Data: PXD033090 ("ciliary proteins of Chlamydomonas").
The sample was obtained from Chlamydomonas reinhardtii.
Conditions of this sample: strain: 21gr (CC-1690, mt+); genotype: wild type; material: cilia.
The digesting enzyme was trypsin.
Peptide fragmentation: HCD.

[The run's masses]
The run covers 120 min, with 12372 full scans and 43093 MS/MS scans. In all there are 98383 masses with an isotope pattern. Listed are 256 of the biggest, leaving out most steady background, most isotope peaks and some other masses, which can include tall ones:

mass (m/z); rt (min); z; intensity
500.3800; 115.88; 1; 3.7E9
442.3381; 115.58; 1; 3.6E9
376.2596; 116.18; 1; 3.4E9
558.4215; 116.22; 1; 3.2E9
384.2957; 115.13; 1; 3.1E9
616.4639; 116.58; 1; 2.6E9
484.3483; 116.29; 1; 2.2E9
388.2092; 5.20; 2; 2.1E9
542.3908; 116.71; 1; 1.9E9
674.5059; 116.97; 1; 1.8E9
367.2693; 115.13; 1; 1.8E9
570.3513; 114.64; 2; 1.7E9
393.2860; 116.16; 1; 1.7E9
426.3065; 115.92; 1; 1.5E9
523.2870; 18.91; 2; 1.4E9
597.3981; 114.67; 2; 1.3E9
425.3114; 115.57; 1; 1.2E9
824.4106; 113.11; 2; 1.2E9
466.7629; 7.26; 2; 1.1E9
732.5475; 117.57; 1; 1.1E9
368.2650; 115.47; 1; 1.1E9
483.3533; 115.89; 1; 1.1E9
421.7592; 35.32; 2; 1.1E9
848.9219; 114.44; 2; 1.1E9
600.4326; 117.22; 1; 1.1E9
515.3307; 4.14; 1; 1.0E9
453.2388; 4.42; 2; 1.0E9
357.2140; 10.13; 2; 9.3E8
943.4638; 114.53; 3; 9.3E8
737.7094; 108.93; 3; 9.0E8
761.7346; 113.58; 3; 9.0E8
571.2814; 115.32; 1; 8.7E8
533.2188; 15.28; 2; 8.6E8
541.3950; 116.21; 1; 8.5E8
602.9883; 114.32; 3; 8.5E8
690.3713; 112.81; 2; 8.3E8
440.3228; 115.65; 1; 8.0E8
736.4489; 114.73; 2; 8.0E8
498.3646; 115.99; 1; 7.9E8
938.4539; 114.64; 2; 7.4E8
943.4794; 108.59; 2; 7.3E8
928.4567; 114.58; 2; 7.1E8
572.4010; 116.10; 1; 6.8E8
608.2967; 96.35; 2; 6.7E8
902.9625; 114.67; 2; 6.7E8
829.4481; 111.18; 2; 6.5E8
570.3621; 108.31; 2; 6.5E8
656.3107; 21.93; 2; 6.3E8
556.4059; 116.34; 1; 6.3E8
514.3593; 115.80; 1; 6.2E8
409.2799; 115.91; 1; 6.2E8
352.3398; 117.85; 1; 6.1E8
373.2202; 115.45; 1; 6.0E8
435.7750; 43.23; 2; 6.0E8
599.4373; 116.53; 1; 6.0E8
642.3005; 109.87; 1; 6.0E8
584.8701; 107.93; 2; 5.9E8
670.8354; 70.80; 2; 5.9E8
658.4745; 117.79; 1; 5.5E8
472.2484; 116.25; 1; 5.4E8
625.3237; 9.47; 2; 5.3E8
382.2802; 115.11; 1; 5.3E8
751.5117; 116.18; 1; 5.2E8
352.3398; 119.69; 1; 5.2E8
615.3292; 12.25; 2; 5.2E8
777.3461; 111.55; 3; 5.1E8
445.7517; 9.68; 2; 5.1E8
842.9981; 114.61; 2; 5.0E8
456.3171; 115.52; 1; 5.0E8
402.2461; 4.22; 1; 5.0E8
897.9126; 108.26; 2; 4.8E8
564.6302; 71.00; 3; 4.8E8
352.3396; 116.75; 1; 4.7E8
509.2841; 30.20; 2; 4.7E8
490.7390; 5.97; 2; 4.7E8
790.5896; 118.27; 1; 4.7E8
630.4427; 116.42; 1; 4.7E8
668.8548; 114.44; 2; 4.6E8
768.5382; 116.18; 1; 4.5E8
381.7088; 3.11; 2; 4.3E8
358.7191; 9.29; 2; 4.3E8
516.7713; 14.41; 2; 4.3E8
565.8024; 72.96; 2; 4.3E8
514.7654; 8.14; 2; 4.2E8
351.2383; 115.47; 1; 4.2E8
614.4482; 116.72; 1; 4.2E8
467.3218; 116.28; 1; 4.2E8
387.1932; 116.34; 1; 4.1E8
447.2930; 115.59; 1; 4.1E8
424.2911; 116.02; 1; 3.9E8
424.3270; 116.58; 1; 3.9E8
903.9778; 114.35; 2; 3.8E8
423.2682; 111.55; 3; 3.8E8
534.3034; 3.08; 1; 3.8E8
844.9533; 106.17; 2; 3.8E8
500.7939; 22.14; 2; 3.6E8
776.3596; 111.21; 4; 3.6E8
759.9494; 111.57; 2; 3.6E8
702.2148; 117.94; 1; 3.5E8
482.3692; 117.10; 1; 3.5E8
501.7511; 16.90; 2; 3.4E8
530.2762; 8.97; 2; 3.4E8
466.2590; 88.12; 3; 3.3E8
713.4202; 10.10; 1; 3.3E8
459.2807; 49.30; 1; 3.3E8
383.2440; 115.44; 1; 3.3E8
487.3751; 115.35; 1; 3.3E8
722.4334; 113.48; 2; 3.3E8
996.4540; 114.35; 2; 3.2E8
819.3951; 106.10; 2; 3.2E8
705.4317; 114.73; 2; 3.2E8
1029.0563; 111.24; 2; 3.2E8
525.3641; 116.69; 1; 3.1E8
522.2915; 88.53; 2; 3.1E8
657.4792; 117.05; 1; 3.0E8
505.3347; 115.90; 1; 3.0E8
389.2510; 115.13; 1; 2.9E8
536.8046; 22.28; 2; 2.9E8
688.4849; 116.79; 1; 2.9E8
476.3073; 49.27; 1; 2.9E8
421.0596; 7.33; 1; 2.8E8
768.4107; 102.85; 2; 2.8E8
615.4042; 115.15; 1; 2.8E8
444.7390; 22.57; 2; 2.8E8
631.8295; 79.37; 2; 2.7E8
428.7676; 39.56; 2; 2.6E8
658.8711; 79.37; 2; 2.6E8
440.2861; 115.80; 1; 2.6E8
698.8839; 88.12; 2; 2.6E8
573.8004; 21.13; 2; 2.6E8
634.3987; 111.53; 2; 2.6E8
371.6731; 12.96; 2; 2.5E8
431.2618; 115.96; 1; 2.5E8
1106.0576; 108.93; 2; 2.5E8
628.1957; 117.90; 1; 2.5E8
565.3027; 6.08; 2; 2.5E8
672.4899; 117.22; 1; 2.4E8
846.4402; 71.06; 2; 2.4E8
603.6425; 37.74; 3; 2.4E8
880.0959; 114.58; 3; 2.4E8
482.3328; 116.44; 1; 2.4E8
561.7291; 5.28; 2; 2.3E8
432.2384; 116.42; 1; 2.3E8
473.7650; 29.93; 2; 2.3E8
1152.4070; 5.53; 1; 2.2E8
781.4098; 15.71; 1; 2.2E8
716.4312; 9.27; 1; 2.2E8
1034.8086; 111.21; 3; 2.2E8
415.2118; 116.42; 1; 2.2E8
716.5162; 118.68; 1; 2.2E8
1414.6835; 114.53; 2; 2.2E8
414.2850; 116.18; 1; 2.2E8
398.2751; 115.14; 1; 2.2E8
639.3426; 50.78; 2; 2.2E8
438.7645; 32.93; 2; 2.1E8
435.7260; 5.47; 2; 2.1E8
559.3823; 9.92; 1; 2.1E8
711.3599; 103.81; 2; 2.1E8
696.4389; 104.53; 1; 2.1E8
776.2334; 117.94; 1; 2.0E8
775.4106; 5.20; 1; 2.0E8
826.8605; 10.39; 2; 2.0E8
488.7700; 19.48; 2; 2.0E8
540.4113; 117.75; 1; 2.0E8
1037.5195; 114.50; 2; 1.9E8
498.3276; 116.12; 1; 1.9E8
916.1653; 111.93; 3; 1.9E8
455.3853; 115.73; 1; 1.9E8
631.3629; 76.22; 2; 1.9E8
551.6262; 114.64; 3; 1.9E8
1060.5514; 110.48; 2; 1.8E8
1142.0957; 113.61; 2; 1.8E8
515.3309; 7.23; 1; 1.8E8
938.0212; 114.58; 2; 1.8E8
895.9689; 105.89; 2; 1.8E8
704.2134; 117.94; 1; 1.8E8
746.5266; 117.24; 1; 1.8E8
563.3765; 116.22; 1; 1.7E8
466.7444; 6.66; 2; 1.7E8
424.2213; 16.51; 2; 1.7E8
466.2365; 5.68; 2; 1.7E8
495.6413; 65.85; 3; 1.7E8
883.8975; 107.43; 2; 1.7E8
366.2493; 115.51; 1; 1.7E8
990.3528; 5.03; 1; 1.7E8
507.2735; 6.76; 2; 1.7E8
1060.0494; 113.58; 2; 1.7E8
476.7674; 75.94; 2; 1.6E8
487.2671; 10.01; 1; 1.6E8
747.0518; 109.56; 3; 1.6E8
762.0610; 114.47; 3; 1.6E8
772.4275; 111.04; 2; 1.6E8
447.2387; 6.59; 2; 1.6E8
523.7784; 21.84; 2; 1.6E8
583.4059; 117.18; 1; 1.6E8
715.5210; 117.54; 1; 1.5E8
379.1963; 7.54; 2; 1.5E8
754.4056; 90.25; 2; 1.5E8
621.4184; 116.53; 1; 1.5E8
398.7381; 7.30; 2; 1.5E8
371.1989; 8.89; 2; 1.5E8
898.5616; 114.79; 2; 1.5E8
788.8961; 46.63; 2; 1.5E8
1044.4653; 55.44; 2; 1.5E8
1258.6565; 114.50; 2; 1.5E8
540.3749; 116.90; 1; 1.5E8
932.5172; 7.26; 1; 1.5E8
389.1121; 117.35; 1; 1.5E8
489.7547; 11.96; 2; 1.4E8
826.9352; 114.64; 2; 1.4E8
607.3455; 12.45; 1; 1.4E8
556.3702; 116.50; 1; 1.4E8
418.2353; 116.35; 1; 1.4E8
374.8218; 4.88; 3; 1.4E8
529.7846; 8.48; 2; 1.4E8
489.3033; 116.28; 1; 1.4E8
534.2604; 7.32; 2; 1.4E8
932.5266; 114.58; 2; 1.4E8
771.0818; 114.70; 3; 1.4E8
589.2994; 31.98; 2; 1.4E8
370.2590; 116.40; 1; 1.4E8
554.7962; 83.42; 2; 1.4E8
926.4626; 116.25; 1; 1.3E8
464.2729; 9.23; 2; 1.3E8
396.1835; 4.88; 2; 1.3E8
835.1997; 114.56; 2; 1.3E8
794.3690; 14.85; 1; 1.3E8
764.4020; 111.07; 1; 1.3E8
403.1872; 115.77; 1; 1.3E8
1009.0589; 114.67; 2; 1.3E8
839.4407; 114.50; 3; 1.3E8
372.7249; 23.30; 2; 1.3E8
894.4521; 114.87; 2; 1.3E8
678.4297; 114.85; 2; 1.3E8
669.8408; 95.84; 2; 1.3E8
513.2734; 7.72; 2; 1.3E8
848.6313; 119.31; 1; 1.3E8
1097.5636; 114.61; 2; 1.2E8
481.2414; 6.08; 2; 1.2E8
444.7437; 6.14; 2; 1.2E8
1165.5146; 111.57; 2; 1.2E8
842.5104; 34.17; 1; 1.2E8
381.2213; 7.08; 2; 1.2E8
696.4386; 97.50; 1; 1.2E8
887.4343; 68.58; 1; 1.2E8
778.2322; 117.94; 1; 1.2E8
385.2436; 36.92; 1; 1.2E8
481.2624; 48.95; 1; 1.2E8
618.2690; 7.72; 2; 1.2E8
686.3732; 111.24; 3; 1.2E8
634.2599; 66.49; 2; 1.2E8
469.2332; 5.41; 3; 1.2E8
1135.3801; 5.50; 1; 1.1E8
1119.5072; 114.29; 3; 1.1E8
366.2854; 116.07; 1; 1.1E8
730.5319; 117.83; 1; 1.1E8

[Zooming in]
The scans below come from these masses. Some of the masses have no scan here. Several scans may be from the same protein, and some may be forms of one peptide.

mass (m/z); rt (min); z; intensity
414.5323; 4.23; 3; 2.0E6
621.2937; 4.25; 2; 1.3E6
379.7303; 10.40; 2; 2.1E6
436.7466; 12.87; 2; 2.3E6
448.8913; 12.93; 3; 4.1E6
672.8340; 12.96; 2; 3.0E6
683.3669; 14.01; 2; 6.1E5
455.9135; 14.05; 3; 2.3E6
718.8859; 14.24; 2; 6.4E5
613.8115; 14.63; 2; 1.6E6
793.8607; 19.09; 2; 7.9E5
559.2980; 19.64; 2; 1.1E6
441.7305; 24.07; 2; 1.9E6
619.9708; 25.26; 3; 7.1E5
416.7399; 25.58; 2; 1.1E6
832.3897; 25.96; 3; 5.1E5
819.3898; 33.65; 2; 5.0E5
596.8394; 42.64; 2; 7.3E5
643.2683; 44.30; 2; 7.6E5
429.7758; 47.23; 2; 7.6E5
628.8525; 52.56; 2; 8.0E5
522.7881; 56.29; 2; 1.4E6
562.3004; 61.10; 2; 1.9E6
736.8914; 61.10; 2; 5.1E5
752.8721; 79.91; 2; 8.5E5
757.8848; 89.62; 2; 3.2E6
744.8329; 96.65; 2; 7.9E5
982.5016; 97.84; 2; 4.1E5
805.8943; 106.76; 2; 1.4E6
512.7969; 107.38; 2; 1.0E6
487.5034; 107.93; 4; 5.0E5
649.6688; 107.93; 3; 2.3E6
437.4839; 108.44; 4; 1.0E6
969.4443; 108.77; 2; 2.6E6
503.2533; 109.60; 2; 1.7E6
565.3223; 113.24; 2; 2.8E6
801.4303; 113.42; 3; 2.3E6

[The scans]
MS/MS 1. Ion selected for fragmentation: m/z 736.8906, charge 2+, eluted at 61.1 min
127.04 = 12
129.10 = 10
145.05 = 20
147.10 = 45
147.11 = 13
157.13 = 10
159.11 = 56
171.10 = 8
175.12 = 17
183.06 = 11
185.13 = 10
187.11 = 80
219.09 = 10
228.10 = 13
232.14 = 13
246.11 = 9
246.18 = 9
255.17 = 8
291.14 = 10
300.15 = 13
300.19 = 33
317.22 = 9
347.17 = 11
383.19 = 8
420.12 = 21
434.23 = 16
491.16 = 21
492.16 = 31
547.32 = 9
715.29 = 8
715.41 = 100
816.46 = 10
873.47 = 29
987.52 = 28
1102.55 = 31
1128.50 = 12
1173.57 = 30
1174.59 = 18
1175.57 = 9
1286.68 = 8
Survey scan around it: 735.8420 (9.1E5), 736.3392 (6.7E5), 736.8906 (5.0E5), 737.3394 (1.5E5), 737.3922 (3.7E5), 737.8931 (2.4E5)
Matched peaks:
ion	m/z
y1	175.12
y4	434.23
y5	547.32
y7	715.41
y8	816.46
y9	873.47
y10	987.52
y11	1102.55
y12	1173.57
y13	1286.68
b2	187.11
b3	300.19
a2	159.11
internal LA-CO	157.13
internal LA	185.13
internal LAD	300.15
Sequence: SVLADNGTPALSTAR
Conf.: very high
Source protein: Ion transport domain-containing protein (CHLRE_02g112200v5, A0A2K3E314)

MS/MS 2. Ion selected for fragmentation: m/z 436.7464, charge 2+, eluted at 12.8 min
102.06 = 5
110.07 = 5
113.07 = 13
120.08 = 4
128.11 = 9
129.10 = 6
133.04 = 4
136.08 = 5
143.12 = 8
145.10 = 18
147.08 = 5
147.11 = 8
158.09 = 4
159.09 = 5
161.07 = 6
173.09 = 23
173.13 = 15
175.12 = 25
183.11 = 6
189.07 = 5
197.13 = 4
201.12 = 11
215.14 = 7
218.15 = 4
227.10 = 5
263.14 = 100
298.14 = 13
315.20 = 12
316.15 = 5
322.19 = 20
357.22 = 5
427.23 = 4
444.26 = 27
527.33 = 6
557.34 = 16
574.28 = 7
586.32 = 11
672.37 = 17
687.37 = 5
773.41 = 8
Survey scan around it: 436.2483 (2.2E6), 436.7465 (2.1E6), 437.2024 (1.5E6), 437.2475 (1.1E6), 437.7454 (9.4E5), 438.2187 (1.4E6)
Matched peaks:
ion	m/z
y1	175.12
y4	444.26
y5	557.34
y6	672.37
y7	773.41
b2	201.12
b3	316.15
y1-NH3	158.09
y4-NH3	427.23
b2-H2O	183.11
b3-H2O	298.14
a2	173.13
Sequence: VTDLPATR
Conf.: very high
Source protein: Ion transport domain-containing protein (CHLRE_02g112200v5, A0A2K3E314)

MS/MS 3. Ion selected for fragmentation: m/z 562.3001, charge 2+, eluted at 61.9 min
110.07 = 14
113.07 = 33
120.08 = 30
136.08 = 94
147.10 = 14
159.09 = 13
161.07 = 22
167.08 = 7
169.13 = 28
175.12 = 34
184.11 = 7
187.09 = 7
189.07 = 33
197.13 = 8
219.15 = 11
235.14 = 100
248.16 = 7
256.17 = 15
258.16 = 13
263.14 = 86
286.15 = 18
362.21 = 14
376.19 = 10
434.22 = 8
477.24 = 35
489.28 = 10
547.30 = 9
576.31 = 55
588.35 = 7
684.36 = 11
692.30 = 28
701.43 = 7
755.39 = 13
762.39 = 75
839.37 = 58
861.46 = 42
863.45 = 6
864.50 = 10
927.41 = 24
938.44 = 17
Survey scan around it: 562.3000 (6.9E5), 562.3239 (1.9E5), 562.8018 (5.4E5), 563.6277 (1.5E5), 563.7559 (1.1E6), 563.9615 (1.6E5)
Matched peaks:
ion	m/z
y1	175.12
y3	376.19
y4	477.24
y5	576.31
y6	762.39
y7	861.46
b2	263.14
b3	362.21
a2	235.14
internal VW-CO	258.16
internal VW	286.15
imm. Y	136.08
imm. W	159.09
Sequence: VYVWVTSNR
Conf.: very high
Source protein: Ion transport domain-containing protein (CHLRE_02g112200v5, A0A2K3E314)

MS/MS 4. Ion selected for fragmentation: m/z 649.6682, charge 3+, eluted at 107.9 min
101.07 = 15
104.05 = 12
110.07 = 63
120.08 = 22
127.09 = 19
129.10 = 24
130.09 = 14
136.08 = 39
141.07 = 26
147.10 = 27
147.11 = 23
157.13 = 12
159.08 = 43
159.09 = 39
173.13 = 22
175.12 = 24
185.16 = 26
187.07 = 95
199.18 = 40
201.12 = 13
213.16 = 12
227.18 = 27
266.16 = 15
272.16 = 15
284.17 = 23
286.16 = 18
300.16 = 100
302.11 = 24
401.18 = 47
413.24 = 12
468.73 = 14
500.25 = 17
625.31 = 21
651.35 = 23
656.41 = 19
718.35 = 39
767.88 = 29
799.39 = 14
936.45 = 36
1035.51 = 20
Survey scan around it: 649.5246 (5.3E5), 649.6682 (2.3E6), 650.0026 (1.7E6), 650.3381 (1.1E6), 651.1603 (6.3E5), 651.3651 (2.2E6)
Matched peaks:
ion	m/z
y1	147.11
y2	284.17
y6	799.39
y7	936.45
y7^2	468.73
y8	1035.51
y10^2	625.31
y11^2	718.35
y12^2	767.88
b2	187.07
b3	300.16
b4	413.24
y1-H2O	129.10
y1-NH3	130.09
y2-H2O	266.16
a2	159.08
a3	272.16
internal IV-CO	185.16
internal LI-CO	199.18
internal IV	213.16
internal LI	227.18
internal WD	302.11
internal VWD	401.18
internal VWDV	500.25
imm. Q	101.07
imm. M	104.05
imm. H	110.07
imm. W	159.09
Sequence: GELIVWDVVHQQQMHK
Conf.: very high
Source protein: Ion transport domain-containing protein (CHLRE_02g112200v5, A0A2K3E314)

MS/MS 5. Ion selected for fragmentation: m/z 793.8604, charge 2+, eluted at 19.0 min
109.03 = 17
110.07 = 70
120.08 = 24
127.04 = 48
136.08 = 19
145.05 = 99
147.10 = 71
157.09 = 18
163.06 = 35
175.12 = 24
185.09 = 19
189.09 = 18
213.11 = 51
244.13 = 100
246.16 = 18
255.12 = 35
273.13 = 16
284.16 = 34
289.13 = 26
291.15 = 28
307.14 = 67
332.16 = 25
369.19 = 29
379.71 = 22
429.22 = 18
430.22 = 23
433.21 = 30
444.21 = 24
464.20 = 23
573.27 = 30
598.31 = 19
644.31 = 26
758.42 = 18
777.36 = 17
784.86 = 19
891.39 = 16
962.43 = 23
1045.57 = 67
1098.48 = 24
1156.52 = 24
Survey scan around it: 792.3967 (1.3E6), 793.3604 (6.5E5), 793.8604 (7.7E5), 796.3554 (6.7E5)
Matched peaks:
ion	m/z
y2	307.14
y3	444.21
y9	1098.48
b2	189.09
y2-H2O	289.13
b3-H2O	284.16
parent-NH3^2	784.86
imm. H	110.07
Sequence: STLEGHATDVMHC[+57.0215]K with an M+1 precursor
Conf.: low
Source protein: Ion transport domain-containing protein (CHLRE_02g112200v5, A0A2K3E314), if the peptide is right

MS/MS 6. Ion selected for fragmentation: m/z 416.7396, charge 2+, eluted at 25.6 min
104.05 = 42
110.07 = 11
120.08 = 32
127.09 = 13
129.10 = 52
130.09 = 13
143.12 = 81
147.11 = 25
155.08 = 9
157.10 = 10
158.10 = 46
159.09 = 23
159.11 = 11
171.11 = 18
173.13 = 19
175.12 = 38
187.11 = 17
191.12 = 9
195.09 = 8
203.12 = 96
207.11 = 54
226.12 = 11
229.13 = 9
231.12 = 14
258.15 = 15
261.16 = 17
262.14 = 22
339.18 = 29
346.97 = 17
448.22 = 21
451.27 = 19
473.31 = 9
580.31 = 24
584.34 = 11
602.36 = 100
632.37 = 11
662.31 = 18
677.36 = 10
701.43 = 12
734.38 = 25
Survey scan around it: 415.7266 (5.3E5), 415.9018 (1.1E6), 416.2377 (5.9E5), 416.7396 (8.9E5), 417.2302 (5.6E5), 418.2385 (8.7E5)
Matched peaks:
ion	m/z
y1	175.12
y6	602.36
y7	701.43
b2	231.12
y2-NH3	229.13
a2	203.12
internal SVA	258.15
imm. M	104.05
Sequence: MVSVAVAR
Conf.: high
Source protein: Ion transport domain-containing protein (CHLRE_02g112200v5, A0A2K3E314)

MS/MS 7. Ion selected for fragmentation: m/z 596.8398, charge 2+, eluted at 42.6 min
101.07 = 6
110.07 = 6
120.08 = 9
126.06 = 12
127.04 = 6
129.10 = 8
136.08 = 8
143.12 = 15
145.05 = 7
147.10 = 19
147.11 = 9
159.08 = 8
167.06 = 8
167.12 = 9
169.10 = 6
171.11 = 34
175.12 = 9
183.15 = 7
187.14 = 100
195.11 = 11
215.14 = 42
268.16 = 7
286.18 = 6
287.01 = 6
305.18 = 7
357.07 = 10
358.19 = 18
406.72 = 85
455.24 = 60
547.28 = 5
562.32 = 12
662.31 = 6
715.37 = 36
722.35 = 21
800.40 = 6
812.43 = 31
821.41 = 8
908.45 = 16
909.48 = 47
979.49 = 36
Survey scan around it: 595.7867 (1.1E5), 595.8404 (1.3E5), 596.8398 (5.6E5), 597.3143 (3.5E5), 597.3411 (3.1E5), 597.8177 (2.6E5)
Matched peaks:
ion	m/z
y1	175.12
y5	547.28
y7	715.37
y7^2	358.19
y8	812.43
y8^2	406.72
y9	909.48
y9^2	455.24
b2	171.11
a2	143.12
internal PP-CO	167.12
internal PA	169.10
internal PP	195.11
Sequence: VALPPPATSPSR
Conf.: very high
Source protein: Ion transport domain-containing protein (CHLRE_02g112200v5, A0A2K3E314)
Apparently also in the isolation window: TLASVC[+57.0215]GSLSAK (2+, m/z 597.31): y1 147.11, b2 215.14, b3 286.18, y3 305.18, y6 562.32, y7 722.35, y8 821.41, y9 908.45, y10 979.49

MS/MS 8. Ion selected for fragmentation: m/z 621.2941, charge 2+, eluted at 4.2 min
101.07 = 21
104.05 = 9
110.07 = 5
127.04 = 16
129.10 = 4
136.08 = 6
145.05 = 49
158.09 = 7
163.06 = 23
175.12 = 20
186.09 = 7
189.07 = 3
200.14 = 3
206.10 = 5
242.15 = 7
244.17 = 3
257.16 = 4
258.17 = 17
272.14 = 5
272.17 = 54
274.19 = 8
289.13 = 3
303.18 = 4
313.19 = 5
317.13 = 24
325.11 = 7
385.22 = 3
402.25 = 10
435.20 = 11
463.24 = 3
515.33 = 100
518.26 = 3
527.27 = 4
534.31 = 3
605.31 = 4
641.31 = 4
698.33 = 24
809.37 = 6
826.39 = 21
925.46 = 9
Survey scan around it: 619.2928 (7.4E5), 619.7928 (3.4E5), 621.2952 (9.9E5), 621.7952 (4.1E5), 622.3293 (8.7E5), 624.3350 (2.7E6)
Matched peaks:
ion	m/z
y1	175.12
y3	303.18
y5	527.27
y6	641.31
y7	698.33
y8	826.39
y9	925.46
y9^2	463.24
b2	189.07
b3	317.13
y1-NH3	158.09
y8-NH3	809.37
y10-H2O^2	518.26
a3	289.13
imm. Q	101.07
imm. M	104.05
imm. H	110.07
Sequence: MGQVQGNSHGAR
Conf.: very high
Source protein: Uncharacterized protein (CHLRE_03g144544v5, A0A2K3DV43)

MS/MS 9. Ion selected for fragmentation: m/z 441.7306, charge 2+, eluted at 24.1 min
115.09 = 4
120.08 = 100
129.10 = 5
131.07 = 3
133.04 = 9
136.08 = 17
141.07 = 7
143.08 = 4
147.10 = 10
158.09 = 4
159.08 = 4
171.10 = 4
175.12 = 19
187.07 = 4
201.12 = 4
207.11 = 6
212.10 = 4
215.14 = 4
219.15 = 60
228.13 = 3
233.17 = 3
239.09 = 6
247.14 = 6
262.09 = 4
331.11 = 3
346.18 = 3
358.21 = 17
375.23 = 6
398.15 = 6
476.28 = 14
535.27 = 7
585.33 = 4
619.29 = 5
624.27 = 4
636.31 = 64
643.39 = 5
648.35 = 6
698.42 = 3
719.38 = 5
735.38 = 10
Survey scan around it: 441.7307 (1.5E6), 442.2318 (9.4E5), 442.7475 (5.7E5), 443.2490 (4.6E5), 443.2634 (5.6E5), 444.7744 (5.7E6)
Matched peaks:
ion	m/z
y1	175.12
y4	535.27
y5	648.35
y6	719.38
y1-NH3	158.09
a2	207.11
imm. C(cam)	133.04
imm. Y	136.08
Sequence: YAITC[+57.0215]VR
Conf.: high
Source protein: Ion transport domain-containing protein (CHLRE_02g112200v5, A0A2K3E314)
Apparently also in the isolation window: FVC[+57.0215]TSLR (2+, m/z 441.73): b2 247.14, y3 375.23, y4 476.28, y5 636.31, y6 735.38

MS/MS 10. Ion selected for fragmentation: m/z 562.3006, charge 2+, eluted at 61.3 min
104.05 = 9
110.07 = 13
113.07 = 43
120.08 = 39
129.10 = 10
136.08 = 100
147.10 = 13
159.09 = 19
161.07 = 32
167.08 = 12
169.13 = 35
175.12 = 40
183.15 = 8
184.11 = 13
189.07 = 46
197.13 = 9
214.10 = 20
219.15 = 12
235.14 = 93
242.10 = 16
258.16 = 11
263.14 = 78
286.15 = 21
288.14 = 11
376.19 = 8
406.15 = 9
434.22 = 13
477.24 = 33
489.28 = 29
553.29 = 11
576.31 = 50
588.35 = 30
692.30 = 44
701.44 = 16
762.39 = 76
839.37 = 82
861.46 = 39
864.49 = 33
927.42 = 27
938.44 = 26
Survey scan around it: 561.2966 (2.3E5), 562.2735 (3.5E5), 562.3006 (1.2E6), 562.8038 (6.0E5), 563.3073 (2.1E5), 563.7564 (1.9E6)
Same precursor as scan 3. The peaks in common include scan 3's b2, y1, y3, y4, y5, y6 and y7.
Matched peaks:
ion	m/z
y1	175.12
y3	376.19
y4	477.24
y5	576.31
y6	762.39
y7	861.46
b2	263.14
a2	235.14
parent-H2O^2	553.29
internal VW-CO	258.16
internal VW	286.15
imm. Y	136.08
imm. W	159.09
Sequence: VYVWVTSNR
Conf.: very high
Source protein: Ion transport domain-containing protein (CHLRE_02g112200v5, A0A2K3E314)

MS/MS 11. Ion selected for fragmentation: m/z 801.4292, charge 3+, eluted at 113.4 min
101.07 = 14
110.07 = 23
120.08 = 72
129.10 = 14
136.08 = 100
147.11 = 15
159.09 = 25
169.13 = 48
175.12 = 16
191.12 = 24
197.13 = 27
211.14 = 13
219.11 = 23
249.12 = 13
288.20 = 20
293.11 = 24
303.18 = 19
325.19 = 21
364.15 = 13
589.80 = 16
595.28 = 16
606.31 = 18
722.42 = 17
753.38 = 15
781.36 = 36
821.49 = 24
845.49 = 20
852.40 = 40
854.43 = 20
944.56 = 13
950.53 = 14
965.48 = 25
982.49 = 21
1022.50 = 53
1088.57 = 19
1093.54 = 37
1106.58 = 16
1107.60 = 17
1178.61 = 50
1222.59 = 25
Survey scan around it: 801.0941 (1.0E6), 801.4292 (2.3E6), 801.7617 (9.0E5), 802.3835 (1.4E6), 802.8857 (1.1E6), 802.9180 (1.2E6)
Matched peaks:
ion	m/z
y1	147.11
y6	606.31
y7	753.38
y8	854.43
y9	982.49
y11	1178.61
y11^2	589.80
b7	722.42
b8	821.49
b9	950.53
y1-H2O	129.10
b11-H2O	1106.58
internal PVQ	325.19
imm. Q	101.07
imm. H	110.07
imm. F	120.08
Sequence: ASVLHTLVESSVPVQTFGSDTVK with an M+1 precursor
Conf.: high
Source protein: Ion transport domain-containing protein (CHLRE_02g112200v5, A0A2K3E314)

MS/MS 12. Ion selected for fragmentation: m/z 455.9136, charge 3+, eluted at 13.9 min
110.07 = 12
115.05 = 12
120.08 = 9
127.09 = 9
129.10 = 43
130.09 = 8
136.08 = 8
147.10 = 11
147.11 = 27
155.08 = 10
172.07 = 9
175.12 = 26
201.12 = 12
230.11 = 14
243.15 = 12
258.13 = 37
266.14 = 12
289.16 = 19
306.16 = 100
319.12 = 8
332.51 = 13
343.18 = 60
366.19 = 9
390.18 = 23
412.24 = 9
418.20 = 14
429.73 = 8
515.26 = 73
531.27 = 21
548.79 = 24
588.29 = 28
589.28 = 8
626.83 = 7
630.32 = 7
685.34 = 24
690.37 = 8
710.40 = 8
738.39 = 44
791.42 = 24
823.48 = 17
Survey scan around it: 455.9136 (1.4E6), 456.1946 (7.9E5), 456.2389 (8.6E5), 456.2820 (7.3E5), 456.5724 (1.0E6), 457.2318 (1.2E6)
Matched peaks:
ion	m/z
y1	175.12
y2	289.16
y3	418.20
y4	515.26
y4^2	258.13
b2	155.08
b8	738.39
y5-NH3^2	306.16
a2	127.09
Sequence: GPSRPVSGIPENR
Conf.: very high
Source protein: Ion transport domain-containing protein (CHLRE_02g112200v5, A0A2K3E314)

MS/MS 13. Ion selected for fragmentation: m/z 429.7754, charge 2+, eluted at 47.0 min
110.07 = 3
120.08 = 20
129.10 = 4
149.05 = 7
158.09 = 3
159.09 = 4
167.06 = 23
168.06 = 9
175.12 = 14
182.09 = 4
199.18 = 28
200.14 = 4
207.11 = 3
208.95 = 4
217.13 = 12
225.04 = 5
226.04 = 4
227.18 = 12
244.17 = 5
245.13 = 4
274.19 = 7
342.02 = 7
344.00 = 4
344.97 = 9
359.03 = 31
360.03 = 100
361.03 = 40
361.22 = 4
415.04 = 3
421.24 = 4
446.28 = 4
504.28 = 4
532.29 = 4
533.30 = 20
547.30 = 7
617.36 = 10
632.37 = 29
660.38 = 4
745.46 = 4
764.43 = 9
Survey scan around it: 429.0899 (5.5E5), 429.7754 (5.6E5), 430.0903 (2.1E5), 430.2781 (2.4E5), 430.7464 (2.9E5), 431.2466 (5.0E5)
Matched peaks:
ion	m/z
y1	175.12
y4	446.28
y5	533.30
y6	632.37
y7	745.46
b2	227.18
y1-NH3	158.09
a2	199.18
Sequence: LLVSGTLR
Conf.: high
Source protein: Ion transport domain-containing protein (CHLRE_02g112200v5, A0A2K3E314)

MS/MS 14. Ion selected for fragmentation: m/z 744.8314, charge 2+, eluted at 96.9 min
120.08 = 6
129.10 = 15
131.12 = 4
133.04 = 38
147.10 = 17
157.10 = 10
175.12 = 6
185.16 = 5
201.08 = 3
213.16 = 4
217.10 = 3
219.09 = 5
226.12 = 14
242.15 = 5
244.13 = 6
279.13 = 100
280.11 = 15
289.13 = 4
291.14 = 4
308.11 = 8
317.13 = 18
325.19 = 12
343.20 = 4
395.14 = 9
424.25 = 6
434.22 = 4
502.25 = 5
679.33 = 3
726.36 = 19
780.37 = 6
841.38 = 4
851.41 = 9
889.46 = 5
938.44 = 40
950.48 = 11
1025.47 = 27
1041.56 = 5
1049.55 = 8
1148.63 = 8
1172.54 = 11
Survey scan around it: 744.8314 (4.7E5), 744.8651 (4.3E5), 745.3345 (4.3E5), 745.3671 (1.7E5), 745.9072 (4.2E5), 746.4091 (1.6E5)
Matched peaks:
ion	m/z
y1	175.12
y6	726.36
y8	938.44
y9	1025.47
y10	1172.54
b2	157.10
b3	317.13
a2	129.10
a3	289.13
internal C[+57.0215]FS	395.14
imm. F	120.08
imm. C(cam)	133.04
Sequence: GVC[+57.0215]FSPDGTYVMR
Conf.: high
Source protein: Ion transport domain-containing protein (CHLRE_02g112200v5, A0A2K3E314)

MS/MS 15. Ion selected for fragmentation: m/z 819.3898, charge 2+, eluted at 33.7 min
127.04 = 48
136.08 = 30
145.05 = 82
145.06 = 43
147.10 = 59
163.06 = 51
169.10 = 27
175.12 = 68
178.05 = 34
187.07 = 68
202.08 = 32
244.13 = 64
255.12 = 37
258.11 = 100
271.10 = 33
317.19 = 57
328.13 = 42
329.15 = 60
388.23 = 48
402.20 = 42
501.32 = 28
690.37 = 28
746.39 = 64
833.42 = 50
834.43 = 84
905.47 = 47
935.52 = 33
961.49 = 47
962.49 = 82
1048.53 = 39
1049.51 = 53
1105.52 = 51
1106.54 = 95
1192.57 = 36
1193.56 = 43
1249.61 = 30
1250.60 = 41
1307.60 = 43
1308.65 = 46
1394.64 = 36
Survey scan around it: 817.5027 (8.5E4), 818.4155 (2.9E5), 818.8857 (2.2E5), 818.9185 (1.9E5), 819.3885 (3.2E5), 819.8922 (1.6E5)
Matched peaks:
ion	m/z
y1	175.12
y3	317.19
y4	388.23
y5	501.32
y8	746.39
y9	833.42
y11	961.49
y12	1048.53
y13	1105.52
y14	1192.57
y15	1249.61
b2	145.06
b3	244.13
internal SGG	202.08
y9 iso1	834.43
y11 iso1	962.49
y14 iso1	1193.56
Sequence: SGVSGGSGSGASGGMLAAAR with an M+1 precursor
Conf.: very high
Source protein: Ion transport domain-containing protein (CHLRE_02g112200v5, A0A2K3E314)

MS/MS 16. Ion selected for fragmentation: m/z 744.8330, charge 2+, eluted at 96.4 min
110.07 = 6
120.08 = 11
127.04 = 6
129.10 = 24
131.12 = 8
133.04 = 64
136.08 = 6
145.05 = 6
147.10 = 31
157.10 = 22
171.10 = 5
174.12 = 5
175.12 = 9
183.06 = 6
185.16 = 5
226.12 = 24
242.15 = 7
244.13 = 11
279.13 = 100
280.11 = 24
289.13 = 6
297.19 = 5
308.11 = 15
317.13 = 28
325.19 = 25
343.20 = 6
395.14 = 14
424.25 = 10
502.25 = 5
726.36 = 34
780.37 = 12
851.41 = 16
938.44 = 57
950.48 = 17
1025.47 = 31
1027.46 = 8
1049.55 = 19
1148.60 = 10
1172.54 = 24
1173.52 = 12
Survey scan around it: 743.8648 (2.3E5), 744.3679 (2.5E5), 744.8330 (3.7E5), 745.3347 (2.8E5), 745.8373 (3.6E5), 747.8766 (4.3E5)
Same precursor as scan 14. Recurring here: that scan's b2, b3, y1, y6, y8, y9 and y10.
Matched peaks:
ion	m/z
y1	175.12
y6	726.36
y8	938.44
y9	1025.47
y10	1172.54
b2	157.10
b3	317.13
a2	129.10
a3	289.13
internal C[+57.0215]FS	395.14
imm. F	120.08
imm. C(cam)	133.04
imm. Y	136.08
Sequence: GVC[+57.0215]FSPDGTYVMR
Conf.: very high
Source protein: Ion transport domain-containing protein (CHLRE_02g112200v5, A0A2K3E314)

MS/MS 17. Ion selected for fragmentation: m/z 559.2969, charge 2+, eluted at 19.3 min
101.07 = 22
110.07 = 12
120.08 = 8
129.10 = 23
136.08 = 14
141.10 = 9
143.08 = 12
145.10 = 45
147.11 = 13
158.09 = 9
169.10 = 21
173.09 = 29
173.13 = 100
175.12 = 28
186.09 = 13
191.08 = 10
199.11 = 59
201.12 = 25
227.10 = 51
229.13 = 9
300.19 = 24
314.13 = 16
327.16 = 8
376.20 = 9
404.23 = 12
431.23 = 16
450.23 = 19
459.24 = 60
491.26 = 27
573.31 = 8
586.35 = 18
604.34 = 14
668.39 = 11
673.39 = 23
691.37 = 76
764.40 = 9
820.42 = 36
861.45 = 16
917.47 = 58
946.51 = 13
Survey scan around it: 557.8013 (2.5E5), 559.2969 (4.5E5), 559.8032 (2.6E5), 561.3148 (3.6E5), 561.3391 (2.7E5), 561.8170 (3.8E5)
Matched peaks:
ion	m/z
y1	175.12
y4	404.23
y5	491.26
y6	604.34
y7	691.37
y8	820.42
y9	917.47
y9^2	459.24
b2	201.12
y1-NH3	158.09
y2-NH3	229.13
y9-H2O^2	450.23
a2	173.13
internal TA-CO	145.10
internal TA	173.09
internal PE-CO	199.11
internal PE	227.10
internal PES	314.13
Sequence: TVPESLSGTAR
Conf.: very high
Source protein: Ion transport domain-containing protein (CHLRE_02g112200v5, A0A2K3E314)

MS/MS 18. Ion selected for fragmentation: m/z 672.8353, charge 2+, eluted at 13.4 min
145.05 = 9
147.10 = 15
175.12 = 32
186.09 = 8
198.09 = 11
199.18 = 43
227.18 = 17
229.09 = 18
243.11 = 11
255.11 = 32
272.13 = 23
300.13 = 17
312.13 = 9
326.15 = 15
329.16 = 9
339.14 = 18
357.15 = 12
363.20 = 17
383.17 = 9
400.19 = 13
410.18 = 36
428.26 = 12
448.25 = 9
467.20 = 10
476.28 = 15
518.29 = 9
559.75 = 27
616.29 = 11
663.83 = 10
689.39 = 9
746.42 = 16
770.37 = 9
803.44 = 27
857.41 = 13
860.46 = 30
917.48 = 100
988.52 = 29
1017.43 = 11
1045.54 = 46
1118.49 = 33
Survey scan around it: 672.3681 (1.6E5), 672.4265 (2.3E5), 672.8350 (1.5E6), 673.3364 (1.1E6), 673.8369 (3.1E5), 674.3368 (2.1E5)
Matched peaks:
ion	m/z
y1	175.12
y3	363.20
y4	476.28
y7	689.39
y8	746.42
y9	803.44
y10	860.46
y11	917.48
y12	988.52
y13	1045.54
b4	229.09
b5	300.13
b6	357.15
b6-H2O	339.14
b7-H2O	410.18
b8-H2O	467.20
a5	272.13
a6	329.16
parent-H2O^2	663.83
internal GGA	186.09
internal GGGA	243.11
Sequence: GGGGAGAGGGGGGVLSTR
Conf.: very high
Source protein: Ion transport domain-containing protein (CHLRE_02g112200v5, A0A2K3E314)

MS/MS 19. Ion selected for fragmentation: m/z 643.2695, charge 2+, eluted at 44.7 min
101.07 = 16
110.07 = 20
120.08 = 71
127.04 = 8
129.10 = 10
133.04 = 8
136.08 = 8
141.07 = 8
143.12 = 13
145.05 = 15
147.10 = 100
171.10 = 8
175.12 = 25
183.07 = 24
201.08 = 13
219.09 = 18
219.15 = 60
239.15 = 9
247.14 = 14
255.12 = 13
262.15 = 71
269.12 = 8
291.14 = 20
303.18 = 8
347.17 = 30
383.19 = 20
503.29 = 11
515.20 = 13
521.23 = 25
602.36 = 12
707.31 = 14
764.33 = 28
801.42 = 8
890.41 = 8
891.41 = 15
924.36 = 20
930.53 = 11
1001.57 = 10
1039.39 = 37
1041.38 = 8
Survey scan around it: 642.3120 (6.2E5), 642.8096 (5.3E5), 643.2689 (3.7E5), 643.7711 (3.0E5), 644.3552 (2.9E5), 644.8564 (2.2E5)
Matched peaks:
ion	m/z
y1	175.12
y2	262.15
y5	521.23
y6	707.31
y7	764.33
y8	924.36
y9	1039.39
b2	247.14
a2	219.15
imm. F	120.08
imm. C(cam)	133.04
Sequence: VFDC[+57.0215]GWSGDSR
Conf.: very high
Source protein: Ion transport domain-containing protein (CHLRE_02g112200v5, A0A2K3E314)

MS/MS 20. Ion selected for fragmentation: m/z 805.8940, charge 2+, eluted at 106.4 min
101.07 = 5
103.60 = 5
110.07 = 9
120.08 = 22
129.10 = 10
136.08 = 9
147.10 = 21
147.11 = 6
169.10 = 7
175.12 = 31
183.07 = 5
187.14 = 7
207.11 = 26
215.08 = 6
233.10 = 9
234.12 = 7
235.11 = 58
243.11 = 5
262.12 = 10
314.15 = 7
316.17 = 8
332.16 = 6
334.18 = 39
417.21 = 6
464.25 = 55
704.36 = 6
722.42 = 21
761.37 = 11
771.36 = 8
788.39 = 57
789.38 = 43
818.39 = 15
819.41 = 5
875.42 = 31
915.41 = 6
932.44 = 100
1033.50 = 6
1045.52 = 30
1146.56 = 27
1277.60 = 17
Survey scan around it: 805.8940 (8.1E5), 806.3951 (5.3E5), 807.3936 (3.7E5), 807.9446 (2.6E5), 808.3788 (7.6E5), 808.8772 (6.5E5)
Matched peaks:
ion	m/z
y1	175.12
y8	704.36
y9	761.37
y10	818.39
y11	875.42
y12	932.44
y13	1045.52
y14	1146.56
y15	1277.60
b2	235.11
b3	334.18
y12-NH3	915.41
b3-H2O	316.17
a2	207.11
internal MT-H2O	215.08
internal MT	233.10
internal GGGA	243.11
internal VMT-H2O	314.15
internal VMT	332.16
imm. F	120.08
Sequence: SFVMTLGGGGGGGGAMVR
Conf.: very high
Source protein: Ion transport domain-containing protein (CHLRE_02g112200v5, A0A2K3E314)

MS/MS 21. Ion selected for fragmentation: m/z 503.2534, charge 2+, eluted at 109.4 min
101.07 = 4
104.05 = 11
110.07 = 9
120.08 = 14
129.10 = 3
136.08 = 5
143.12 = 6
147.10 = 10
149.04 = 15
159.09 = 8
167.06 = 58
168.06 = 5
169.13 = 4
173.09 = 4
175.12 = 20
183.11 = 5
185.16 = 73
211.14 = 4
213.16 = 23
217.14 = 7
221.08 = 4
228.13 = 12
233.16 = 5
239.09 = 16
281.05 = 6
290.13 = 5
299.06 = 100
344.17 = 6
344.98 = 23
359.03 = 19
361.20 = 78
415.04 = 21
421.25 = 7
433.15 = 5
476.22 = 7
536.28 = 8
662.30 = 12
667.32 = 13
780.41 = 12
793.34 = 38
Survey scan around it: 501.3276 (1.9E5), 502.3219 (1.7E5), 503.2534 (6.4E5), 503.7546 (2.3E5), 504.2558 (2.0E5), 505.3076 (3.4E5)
Matched peaks:
ion	m/z
y1	175.12
y2	361.20
y3	476.22
y4	662.30
y5	793.34
b2	213.16
y2-NH3	344.17
a2	185.16
internal MWD	433.15
imm. M	104.05
imm. W	159.09
Sequence: VIMWDWR
Conf.: very high
Source protein: Ion transport domain-containing protein (CHLRE_02g112200v5, A0A2K3E314)

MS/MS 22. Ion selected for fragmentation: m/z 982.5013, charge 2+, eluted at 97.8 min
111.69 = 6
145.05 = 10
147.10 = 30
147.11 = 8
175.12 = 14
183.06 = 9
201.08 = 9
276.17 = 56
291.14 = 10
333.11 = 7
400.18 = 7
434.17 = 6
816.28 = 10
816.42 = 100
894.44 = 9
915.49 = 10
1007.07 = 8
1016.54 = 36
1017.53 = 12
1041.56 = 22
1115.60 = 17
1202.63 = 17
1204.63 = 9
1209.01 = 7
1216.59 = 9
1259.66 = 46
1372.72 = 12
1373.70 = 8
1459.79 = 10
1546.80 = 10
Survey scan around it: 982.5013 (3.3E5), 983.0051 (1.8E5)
Matched peaks:
ion	m/z
y1	175.12
y2	276.17
y8	816.42
y9	915.49
y10	1016.54
y11	1115.60
y12	1202.63
y13	1259.66
y14	1372.72
y15	1459.79
y16	1546.80
b5-H2O	400.18
Sequence: AGSTTSSLGSVTVPASGLDTR
Conf.: very high
Source protein: Ion transport domain-containing protein (CHLRE_02g112200v5, A0A2K3E314)

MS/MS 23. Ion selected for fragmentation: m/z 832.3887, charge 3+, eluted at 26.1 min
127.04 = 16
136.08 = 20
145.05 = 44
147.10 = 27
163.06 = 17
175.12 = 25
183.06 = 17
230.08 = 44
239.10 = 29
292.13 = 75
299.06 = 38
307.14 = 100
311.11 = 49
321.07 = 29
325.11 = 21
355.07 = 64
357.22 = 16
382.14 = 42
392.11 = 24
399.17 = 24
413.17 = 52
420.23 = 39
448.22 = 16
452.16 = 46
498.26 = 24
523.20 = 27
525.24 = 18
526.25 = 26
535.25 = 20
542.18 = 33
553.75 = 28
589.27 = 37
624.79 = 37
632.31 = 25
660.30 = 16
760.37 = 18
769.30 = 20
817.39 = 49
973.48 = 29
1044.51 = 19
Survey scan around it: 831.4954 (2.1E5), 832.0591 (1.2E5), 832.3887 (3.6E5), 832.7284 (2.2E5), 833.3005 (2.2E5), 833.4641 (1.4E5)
Matched peaks:
ion	m/z
y1	175.12
y7	632.31
y9	760.37
y10	817.39
y12	973.48
y13	1044.51
b12^2	525.24
b13^2	553.75
b14^2	589.27
b15^2	624.79
b16^2	660.30
Sequence: HHSTASTAAAGGGAAAMAGVGGAGGASNAR with an M+1 precursor
Conf.: high
Source protein: Ion transport domain-containing protein (CHLRE_02g112200v5, A0A2K3E314)

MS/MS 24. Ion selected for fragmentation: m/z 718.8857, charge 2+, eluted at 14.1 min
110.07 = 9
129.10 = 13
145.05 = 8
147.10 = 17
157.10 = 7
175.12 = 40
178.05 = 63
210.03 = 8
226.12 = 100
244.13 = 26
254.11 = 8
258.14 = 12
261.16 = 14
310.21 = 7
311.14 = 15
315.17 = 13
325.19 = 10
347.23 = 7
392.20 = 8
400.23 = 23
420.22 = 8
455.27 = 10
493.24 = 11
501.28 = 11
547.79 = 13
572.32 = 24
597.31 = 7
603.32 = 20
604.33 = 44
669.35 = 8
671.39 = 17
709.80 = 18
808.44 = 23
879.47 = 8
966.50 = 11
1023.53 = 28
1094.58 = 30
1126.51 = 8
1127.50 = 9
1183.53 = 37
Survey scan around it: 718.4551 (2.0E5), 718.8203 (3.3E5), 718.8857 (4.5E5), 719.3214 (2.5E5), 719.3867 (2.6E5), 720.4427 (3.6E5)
Matched peaks:
ion	m/z
y1	175.12
y3	400.23
y4	501.28
y5	572.32
y6	671.39
y7	808.44
y8	879.47
y9	966.50
y10	1023.53
y11	1094.58
y11^2	547.79
y12^2	597.31
y14^2	669.35
b2	157.10
b3	244.13
b3-H2O	226.12
b4-H2O	325.19
a2	129.10
internal SVA	258.14
internal GSVA	315.17
imm. H	110.07
Sequence: VGSVAGSAHVATPQR
Conf.: very high
Source protein: Ion transport domain-containing protein (CHLRE_02g112200v5, A0A2K3E314)

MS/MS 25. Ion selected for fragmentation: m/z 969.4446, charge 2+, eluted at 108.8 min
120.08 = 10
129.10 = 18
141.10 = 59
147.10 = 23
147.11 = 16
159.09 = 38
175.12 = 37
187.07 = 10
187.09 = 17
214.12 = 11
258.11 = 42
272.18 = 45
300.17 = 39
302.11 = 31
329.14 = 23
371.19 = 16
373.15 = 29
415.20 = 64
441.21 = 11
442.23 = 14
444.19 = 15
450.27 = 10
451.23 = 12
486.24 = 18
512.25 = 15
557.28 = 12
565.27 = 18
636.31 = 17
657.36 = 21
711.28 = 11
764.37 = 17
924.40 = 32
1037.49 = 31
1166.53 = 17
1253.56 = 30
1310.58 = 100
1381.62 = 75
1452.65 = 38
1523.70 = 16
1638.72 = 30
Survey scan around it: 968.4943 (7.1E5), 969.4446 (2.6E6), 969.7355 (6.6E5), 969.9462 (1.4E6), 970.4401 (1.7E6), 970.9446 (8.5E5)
Matched peaks:
ion	m/z
y1	175.12
y3	451.23
y4	565.27
y5	636.31
y6	764.37
y7	924.40
y8	1037.49
y9	1166.53
y10	1253.56
y11	1310.58
y12	1381.62
y13	1452.65
y14	1523.70
y15	1638.72
b2	300.17
b3	415.20
b4	486.24
b5	557.28
a2	272.18
internal DA	187.07
internal AAA	214.12
internal DAA	258.11
internal WD	302.11
internal DAAA	329.14
internal WDA	373.15
internal WDAA	444.19
imm. F	120.08
imm. W	159.09
Sequence: LWDAAAGSELC[+57.0215]QANFER
Conf.: very high
Source protein: Ion transport domain-containing protein (CHLRE_02g112200v5, A0A2K3E314)

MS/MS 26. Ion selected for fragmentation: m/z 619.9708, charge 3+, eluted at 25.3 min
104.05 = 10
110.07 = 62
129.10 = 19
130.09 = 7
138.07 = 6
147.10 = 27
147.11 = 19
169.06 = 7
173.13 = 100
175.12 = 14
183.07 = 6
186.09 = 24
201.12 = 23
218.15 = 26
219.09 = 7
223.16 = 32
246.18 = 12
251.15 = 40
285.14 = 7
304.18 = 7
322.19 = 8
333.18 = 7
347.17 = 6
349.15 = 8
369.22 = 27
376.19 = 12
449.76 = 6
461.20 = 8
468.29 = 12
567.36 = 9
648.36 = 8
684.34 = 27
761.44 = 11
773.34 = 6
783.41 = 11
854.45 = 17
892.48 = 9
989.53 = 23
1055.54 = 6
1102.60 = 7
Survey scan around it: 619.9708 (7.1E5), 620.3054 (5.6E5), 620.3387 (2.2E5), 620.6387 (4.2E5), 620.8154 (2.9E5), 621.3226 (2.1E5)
Matched peaks:
ion	m/z
y1	147.11
y2	218.15
y3	333.18
y6	648.36
b2	201.12
y1-H2O	129.10
y1-NH3	130.09
a2	173.13
imm. M	104.05
imm. H	110.07
Sequence: SIMFHHTNNQTTLDAK
Conf.: high
Source protein: Ion transport domain-containing protein (CHLRE_02g112200v5, A0A2K3E314)

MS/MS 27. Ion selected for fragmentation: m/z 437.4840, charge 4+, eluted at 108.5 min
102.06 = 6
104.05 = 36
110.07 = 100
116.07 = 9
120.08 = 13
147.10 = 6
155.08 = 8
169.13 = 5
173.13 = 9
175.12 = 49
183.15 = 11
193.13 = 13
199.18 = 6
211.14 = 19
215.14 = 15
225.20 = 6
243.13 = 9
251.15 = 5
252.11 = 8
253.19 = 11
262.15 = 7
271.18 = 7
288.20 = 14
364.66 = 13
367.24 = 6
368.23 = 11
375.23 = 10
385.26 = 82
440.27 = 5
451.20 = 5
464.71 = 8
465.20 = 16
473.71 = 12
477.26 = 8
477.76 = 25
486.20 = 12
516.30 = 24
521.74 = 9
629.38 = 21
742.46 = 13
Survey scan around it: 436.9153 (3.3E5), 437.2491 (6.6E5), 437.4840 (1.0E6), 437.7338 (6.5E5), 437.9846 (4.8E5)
Matched peaks:
ion	m/z
y1	175.12
y2	288.20
y3	385.26
y3^2	193.13
y4	516.30
y5	629.38
y6	742.46
y7^2	440.27
y2-NH3	271.18
y3-NH3	368.23
internal PL-CO	183.15
internal PL	211.14
internal LH	251.15
internal NH	252.11
imm. E	102.06
imm. M	104.05
imm. H	110.07
Sequence: NENHPYLHLLMPLR
Conf.: very high
Source protein: Ion transport domain-containing protein (CHLRE_02g112200v5, A0A2K3E314)

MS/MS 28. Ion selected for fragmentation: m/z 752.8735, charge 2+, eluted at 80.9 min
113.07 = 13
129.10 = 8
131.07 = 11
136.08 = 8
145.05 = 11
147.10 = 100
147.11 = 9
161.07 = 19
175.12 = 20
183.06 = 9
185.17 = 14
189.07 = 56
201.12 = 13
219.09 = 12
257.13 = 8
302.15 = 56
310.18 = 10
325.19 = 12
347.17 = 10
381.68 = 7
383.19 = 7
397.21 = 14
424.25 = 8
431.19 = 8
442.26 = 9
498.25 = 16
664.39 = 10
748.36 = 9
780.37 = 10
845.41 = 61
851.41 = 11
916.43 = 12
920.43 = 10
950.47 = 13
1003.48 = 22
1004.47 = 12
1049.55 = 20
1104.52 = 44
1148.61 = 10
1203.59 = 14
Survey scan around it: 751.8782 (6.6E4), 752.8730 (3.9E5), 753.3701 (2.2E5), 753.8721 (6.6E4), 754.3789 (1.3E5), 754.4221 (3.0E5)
Matched peaks:
ion	m/z
y1	147.11
y2	310.18
y3	397.21
y4	498.25
y7	845.41
y8	916.43
y9	1003.48
y10	1104.52
y11	1203.59
b2	189.07
b3	302.15
y1-H2O	129.10
a2	161.07
internal VT	201.12
imm. Y	136.08
Sequence: GMIVTSAPSYTSYK
Conf.: very high
Source protein: Ion transport domain-containing protein (CHLRE_02g112200v5, A0A2K3E314)

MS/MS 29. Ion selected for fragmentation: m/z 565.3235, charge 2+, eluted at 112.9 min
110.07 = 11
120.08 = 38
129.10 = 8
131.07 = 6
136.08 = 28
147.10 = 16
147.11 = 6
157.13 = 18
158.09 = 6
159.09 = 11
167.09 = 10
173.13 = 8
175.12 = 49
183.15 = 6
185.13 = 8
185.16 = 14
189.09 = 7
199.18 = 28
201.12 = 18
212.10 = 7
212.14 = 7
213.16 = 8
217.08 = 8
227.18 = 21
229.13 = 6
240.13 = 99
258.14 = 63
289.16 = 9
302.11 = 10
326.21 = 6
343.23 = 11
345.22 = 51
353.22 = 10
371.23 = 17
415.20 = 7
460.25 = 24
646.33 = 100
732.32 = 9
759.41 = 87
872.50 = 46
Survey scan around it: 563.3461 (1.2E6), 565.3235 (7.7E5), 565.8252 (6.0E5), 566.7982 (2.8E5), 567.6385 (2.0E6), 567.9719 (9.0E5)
Matched peaks:
ion	m/z
y1	175.12
y3	345.22
y4	460.25
y5	646.33
y6	759.41
y7	872.50
b3	258.14
b4	371.23
y1-NH3	158.09
y2-NH3	229.13
b3-H2O	240.13
b4-H2O	353.22
a4	343.23
internal SI-CO	173.13
internal IL-CO	199.18
internal SI	201.12
internal IL	227.18
internal WD	302.11
internal IWD	415.20
imm. W	159.09
Sequence: GSILIWDVAR
Conf.: very high
Source protein: Ion transport domain-containing protein (CHLRE_02g112200v5, A0A2K3E314)

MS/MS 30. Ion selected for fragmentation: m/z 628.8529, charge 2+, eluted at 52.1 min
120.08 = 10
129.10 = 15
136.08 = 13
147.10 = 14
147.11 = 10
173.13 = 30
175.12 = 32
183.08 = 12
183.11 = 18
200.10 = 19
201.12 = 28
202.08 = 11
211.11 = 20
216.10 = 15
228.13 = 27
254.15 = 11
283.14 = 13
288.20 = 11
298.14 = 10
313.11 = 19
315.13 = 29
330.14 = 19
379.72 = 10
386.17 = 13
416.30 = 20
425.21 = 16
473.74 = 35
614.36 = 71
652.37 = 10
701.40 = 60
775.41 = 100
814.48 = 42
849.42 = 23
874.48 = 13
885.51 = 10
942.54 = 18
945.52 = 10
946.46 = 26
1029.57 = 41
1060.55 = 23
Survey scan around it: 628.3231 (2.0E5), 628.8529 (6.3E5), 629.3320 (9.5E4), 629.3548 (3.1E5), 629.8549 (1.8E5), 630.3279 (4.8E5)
Matched peaks:
ion	m/z
y1	175.12
y6	614.36
y7	701.40
y8	814.48
y9	885.51
y10	942.54
y11	1029.57
b2	228.13
b2-NH3	211.11
b3-NH3	298.14
internal SGA	216.10
internal NSGA	330.14
Sequence: LNSGALSPGITAR
Conf.: very high
Source protein: Ion transport domain-containing protein (CHLRE_02g112200v5, A0A2K3E314)

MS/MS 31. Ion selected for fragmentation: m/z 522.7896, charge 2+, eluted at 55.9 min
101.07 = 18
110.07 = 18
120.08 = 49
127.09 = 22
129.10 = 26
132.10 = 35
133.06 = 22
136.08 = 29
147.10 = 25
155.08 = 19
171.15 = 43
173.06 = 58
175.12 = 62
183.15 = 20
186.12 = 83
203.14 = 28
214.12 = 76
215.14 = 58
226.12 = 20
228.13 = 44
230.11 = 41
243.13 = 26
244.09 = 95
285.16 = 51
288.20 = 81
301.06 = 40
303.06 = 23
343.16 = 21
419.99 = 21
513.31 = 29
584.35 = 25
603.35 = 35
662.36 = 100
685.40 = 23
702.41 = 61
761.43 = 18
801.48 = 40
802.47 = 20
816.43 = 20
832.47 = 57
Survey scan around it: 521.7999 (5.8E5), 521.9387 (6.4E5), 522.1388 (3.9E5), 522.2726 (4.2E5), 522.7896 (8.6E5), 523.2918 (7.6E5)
Matched peaks:
ion	m/z
y1	175.12
y2	288.20
y5	603.35
y6	702.41
y7	801.48
b2	173.06
b3	244.09
b4	343.16
internal GAV	228.13
Sequence: DGAVVVTDLR
Conf.: very high
Source protein: Ion transport domain-containing protein (CHLRE_02g112200v5, A0A2K3E314)

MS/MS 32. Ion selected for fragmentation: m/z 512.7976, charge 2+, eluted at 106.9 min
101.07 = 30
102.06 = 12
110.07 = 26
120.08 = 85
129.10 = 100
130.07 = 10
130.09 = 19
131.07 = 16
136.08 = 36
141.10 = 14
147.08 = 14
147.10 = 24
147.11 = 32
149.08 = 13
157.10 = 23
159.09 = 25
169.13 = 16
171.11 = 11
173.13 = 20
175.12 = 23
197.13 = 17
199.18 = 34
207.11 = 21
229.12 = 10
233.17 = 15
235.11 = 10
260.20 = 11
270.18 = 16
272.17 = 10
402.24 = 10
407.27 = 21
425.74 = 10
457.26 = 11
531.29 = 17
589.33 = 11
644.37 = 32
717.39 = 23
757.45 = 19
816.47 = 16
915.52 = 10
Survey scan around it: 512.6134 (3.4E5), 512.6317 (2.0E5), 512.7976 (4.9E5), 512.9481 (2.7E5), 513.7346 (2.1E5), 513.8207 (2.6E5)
Matched peaks:
ion	m/z
y1	147.11
y2	260.20
y3	407.27
b2	157.10
y1-NH3	130.09
y7-H2O^2	425.74
a2	129.10
imm. Q	101.07
imm. F	120.08
Sequence: GVQSFVFLK
Conf.: low
Source protein: Ion transport domain-containing protein (CHLRE_02g112200v5, A0A2K3E314), if the peptide is right

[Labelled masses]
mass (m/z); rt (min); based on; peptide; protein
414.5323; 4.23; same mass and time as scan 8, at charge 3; MGQVQGNSHGAR; Uncharacterized protein (A0A2K3DV43)
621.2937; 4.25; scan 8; MGQVQGNSHGAR; Uncharacterized protein (A0A2K3DV43)
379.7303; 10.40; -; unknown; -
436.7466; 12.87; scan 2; VTDLPATR; Ion transport domain-containing protein (A0A2K3E314)
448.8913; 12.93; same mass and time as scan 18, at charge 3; GGGGAGAGGGGGGVLSTR; Ion transport domain-containing protein (A0A2K3E314)
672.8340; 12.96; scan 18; GGGGAGAGGGGGGVLSTR; Ion transport domain-containing protein (A0A2K3E314)
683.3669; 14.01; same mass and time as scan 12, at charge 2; GPSRPVSGIPENR; Ion transport domain-containing protein (A0A2K3E314)
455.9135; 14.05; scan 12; GPSRPVSGIPENR; Ion transport domain-containing protein (A0A2K3E314)
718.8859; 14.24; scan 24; VGSVAGSAHVATPQR; Ion transport domain-containing protein (A0A2K3E314)
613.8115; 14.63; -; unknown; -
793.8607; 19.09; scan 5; STLEGHATDVMHC[+57.0215]K with an M+1 precursor (uncertain); Ion transport domain-containing protein (A0A2K3E314), if the peptide is right
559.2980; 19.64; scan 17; TVPESLSGTAR; Ion transport domain-containing protein (A0A2K3E314)
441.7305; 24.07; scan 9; YAITC[+57.0215]VR; Ion transport domain-containing protein (A0A2K3E314)
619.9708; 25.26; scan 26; SIMFHHTNNQTTLDAK; Ion transport domain-containing protein (A0A2K3E314)
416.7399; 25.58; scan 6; MVSVAVAR; Ion transport domain-containing protein (A0A2K3E314)
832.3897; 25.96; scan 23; HHSTASTAAAGGGAAAMAGVGGAGGASNAR with an M+1 precursor; Ion transport domain-containing protein (A0A2K3E314)
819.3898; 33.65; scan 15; SGVSGGSGSGASGGMLAAAR with an M+1 precursor; Ion transport domain-containing protein (A0A2K3E314)
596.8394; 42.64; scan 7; VALPPPATSPSR; Ion transport domain-containing protein (A0A2K3E314)
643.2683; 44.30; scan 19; VFDC[+57.0215]GWSGDSR; Ion transport domain-containing protein (A0A2K3E314)
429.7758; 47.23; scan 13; LLVSGTLR; Ion transport domain-containing protein (A0A2K3E314)
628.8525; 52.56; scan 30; LNSGALSPGITAR; Ion transport domain-containing protein (A0A2K3E314)
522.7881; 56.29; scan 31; DGAVVVTDLR; Ion transport domain-containing protein (A0A2K3E314)
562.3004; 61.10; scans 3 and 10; VYVWVTSNR; Ion transport domain-containing protein (A0A2K3E314)
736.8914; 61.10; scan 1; SVLADNGTPALSTAR; Ion transport domain-containing protein (A0A2K3E314)
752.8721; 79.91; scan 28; GMIVTSAPSYTSYK; Ion transport domain-containing protein (A0A2K3E314)
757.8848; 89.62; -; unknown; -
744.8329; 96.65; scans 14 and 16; GVC[+57.0215]FSPDGTYVMR; Ion transport domain-containing protein (A0A2K3E314)
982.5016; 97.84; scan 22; AGSTTSSLGSVTVPASGLDTR; Ion transport domain-containing protein (A0A2K3E314)
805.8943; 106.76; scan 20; SFVMTLGGGGGGGGAMVR; Ion transport domain-containing protein (A0A2K3E314)
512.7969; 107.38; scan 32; GVQSFVFLK (uncertain); Ion transport domain-containing protein (A0A2K3E314), if the peptide is right
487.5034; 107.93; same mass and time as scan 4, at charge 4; GELIVWDVVHQQQMHK; Ion transport domain-containing protein (A0A2K3E314)
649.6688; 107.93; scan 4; GELIVWDVVHQQQMHK; Ion transport domain-containing protein (A0A2K3E314)
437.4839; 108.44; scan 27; NENHPYLHLLMPLR; Ion transport domain-containing protein (A0A2K3E314)
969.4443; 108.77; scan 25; LWDAAAGSELC[+57.0215]QANFER; Ion transport domain-containing protein (A0A2K3E314)
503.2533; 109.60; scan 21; VIMWDWR; Ion transport domain-containing protein (A0A2K3E314)
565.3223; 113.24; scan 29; GSILIWDVAR; Ion transport domain-containing protein (A0A2K3E314)
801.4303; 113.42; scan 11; ASVLHTLVESSVPVQTFGSDTVK with an M+1 precursor; Ion transport domain-containing protein (A0A2K3E314)

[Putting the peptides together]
- Scans 1, 2, 3, 4, 6, 7, 9, 10, 11, 12, 13, 14, 15, 16, 17, 18, 19, 20, 21, 22, 23, 24, 25, 26, 27, 28, 29, 30 and 31: 27 peptides of Ion transport domain-containing protein (CHLRE_02g112200v5, A0A2K3E314). These scans cover residues 83-100, 137-152, 170-182, 251-259, 596-605, 712-719, 899-922, 929-935, 952-958, 1078-1087, 1101-1111, 1124-1140, 1403-1414, 1548-1560, 1591-1641, 1907-1920, 1956-1978, 2271-2284, 2308-2315, 2398-2415, 2560-2572, 2767-2781 and 2900-2945 of its 2986 residues. Scans 5 and 32 may belong here too.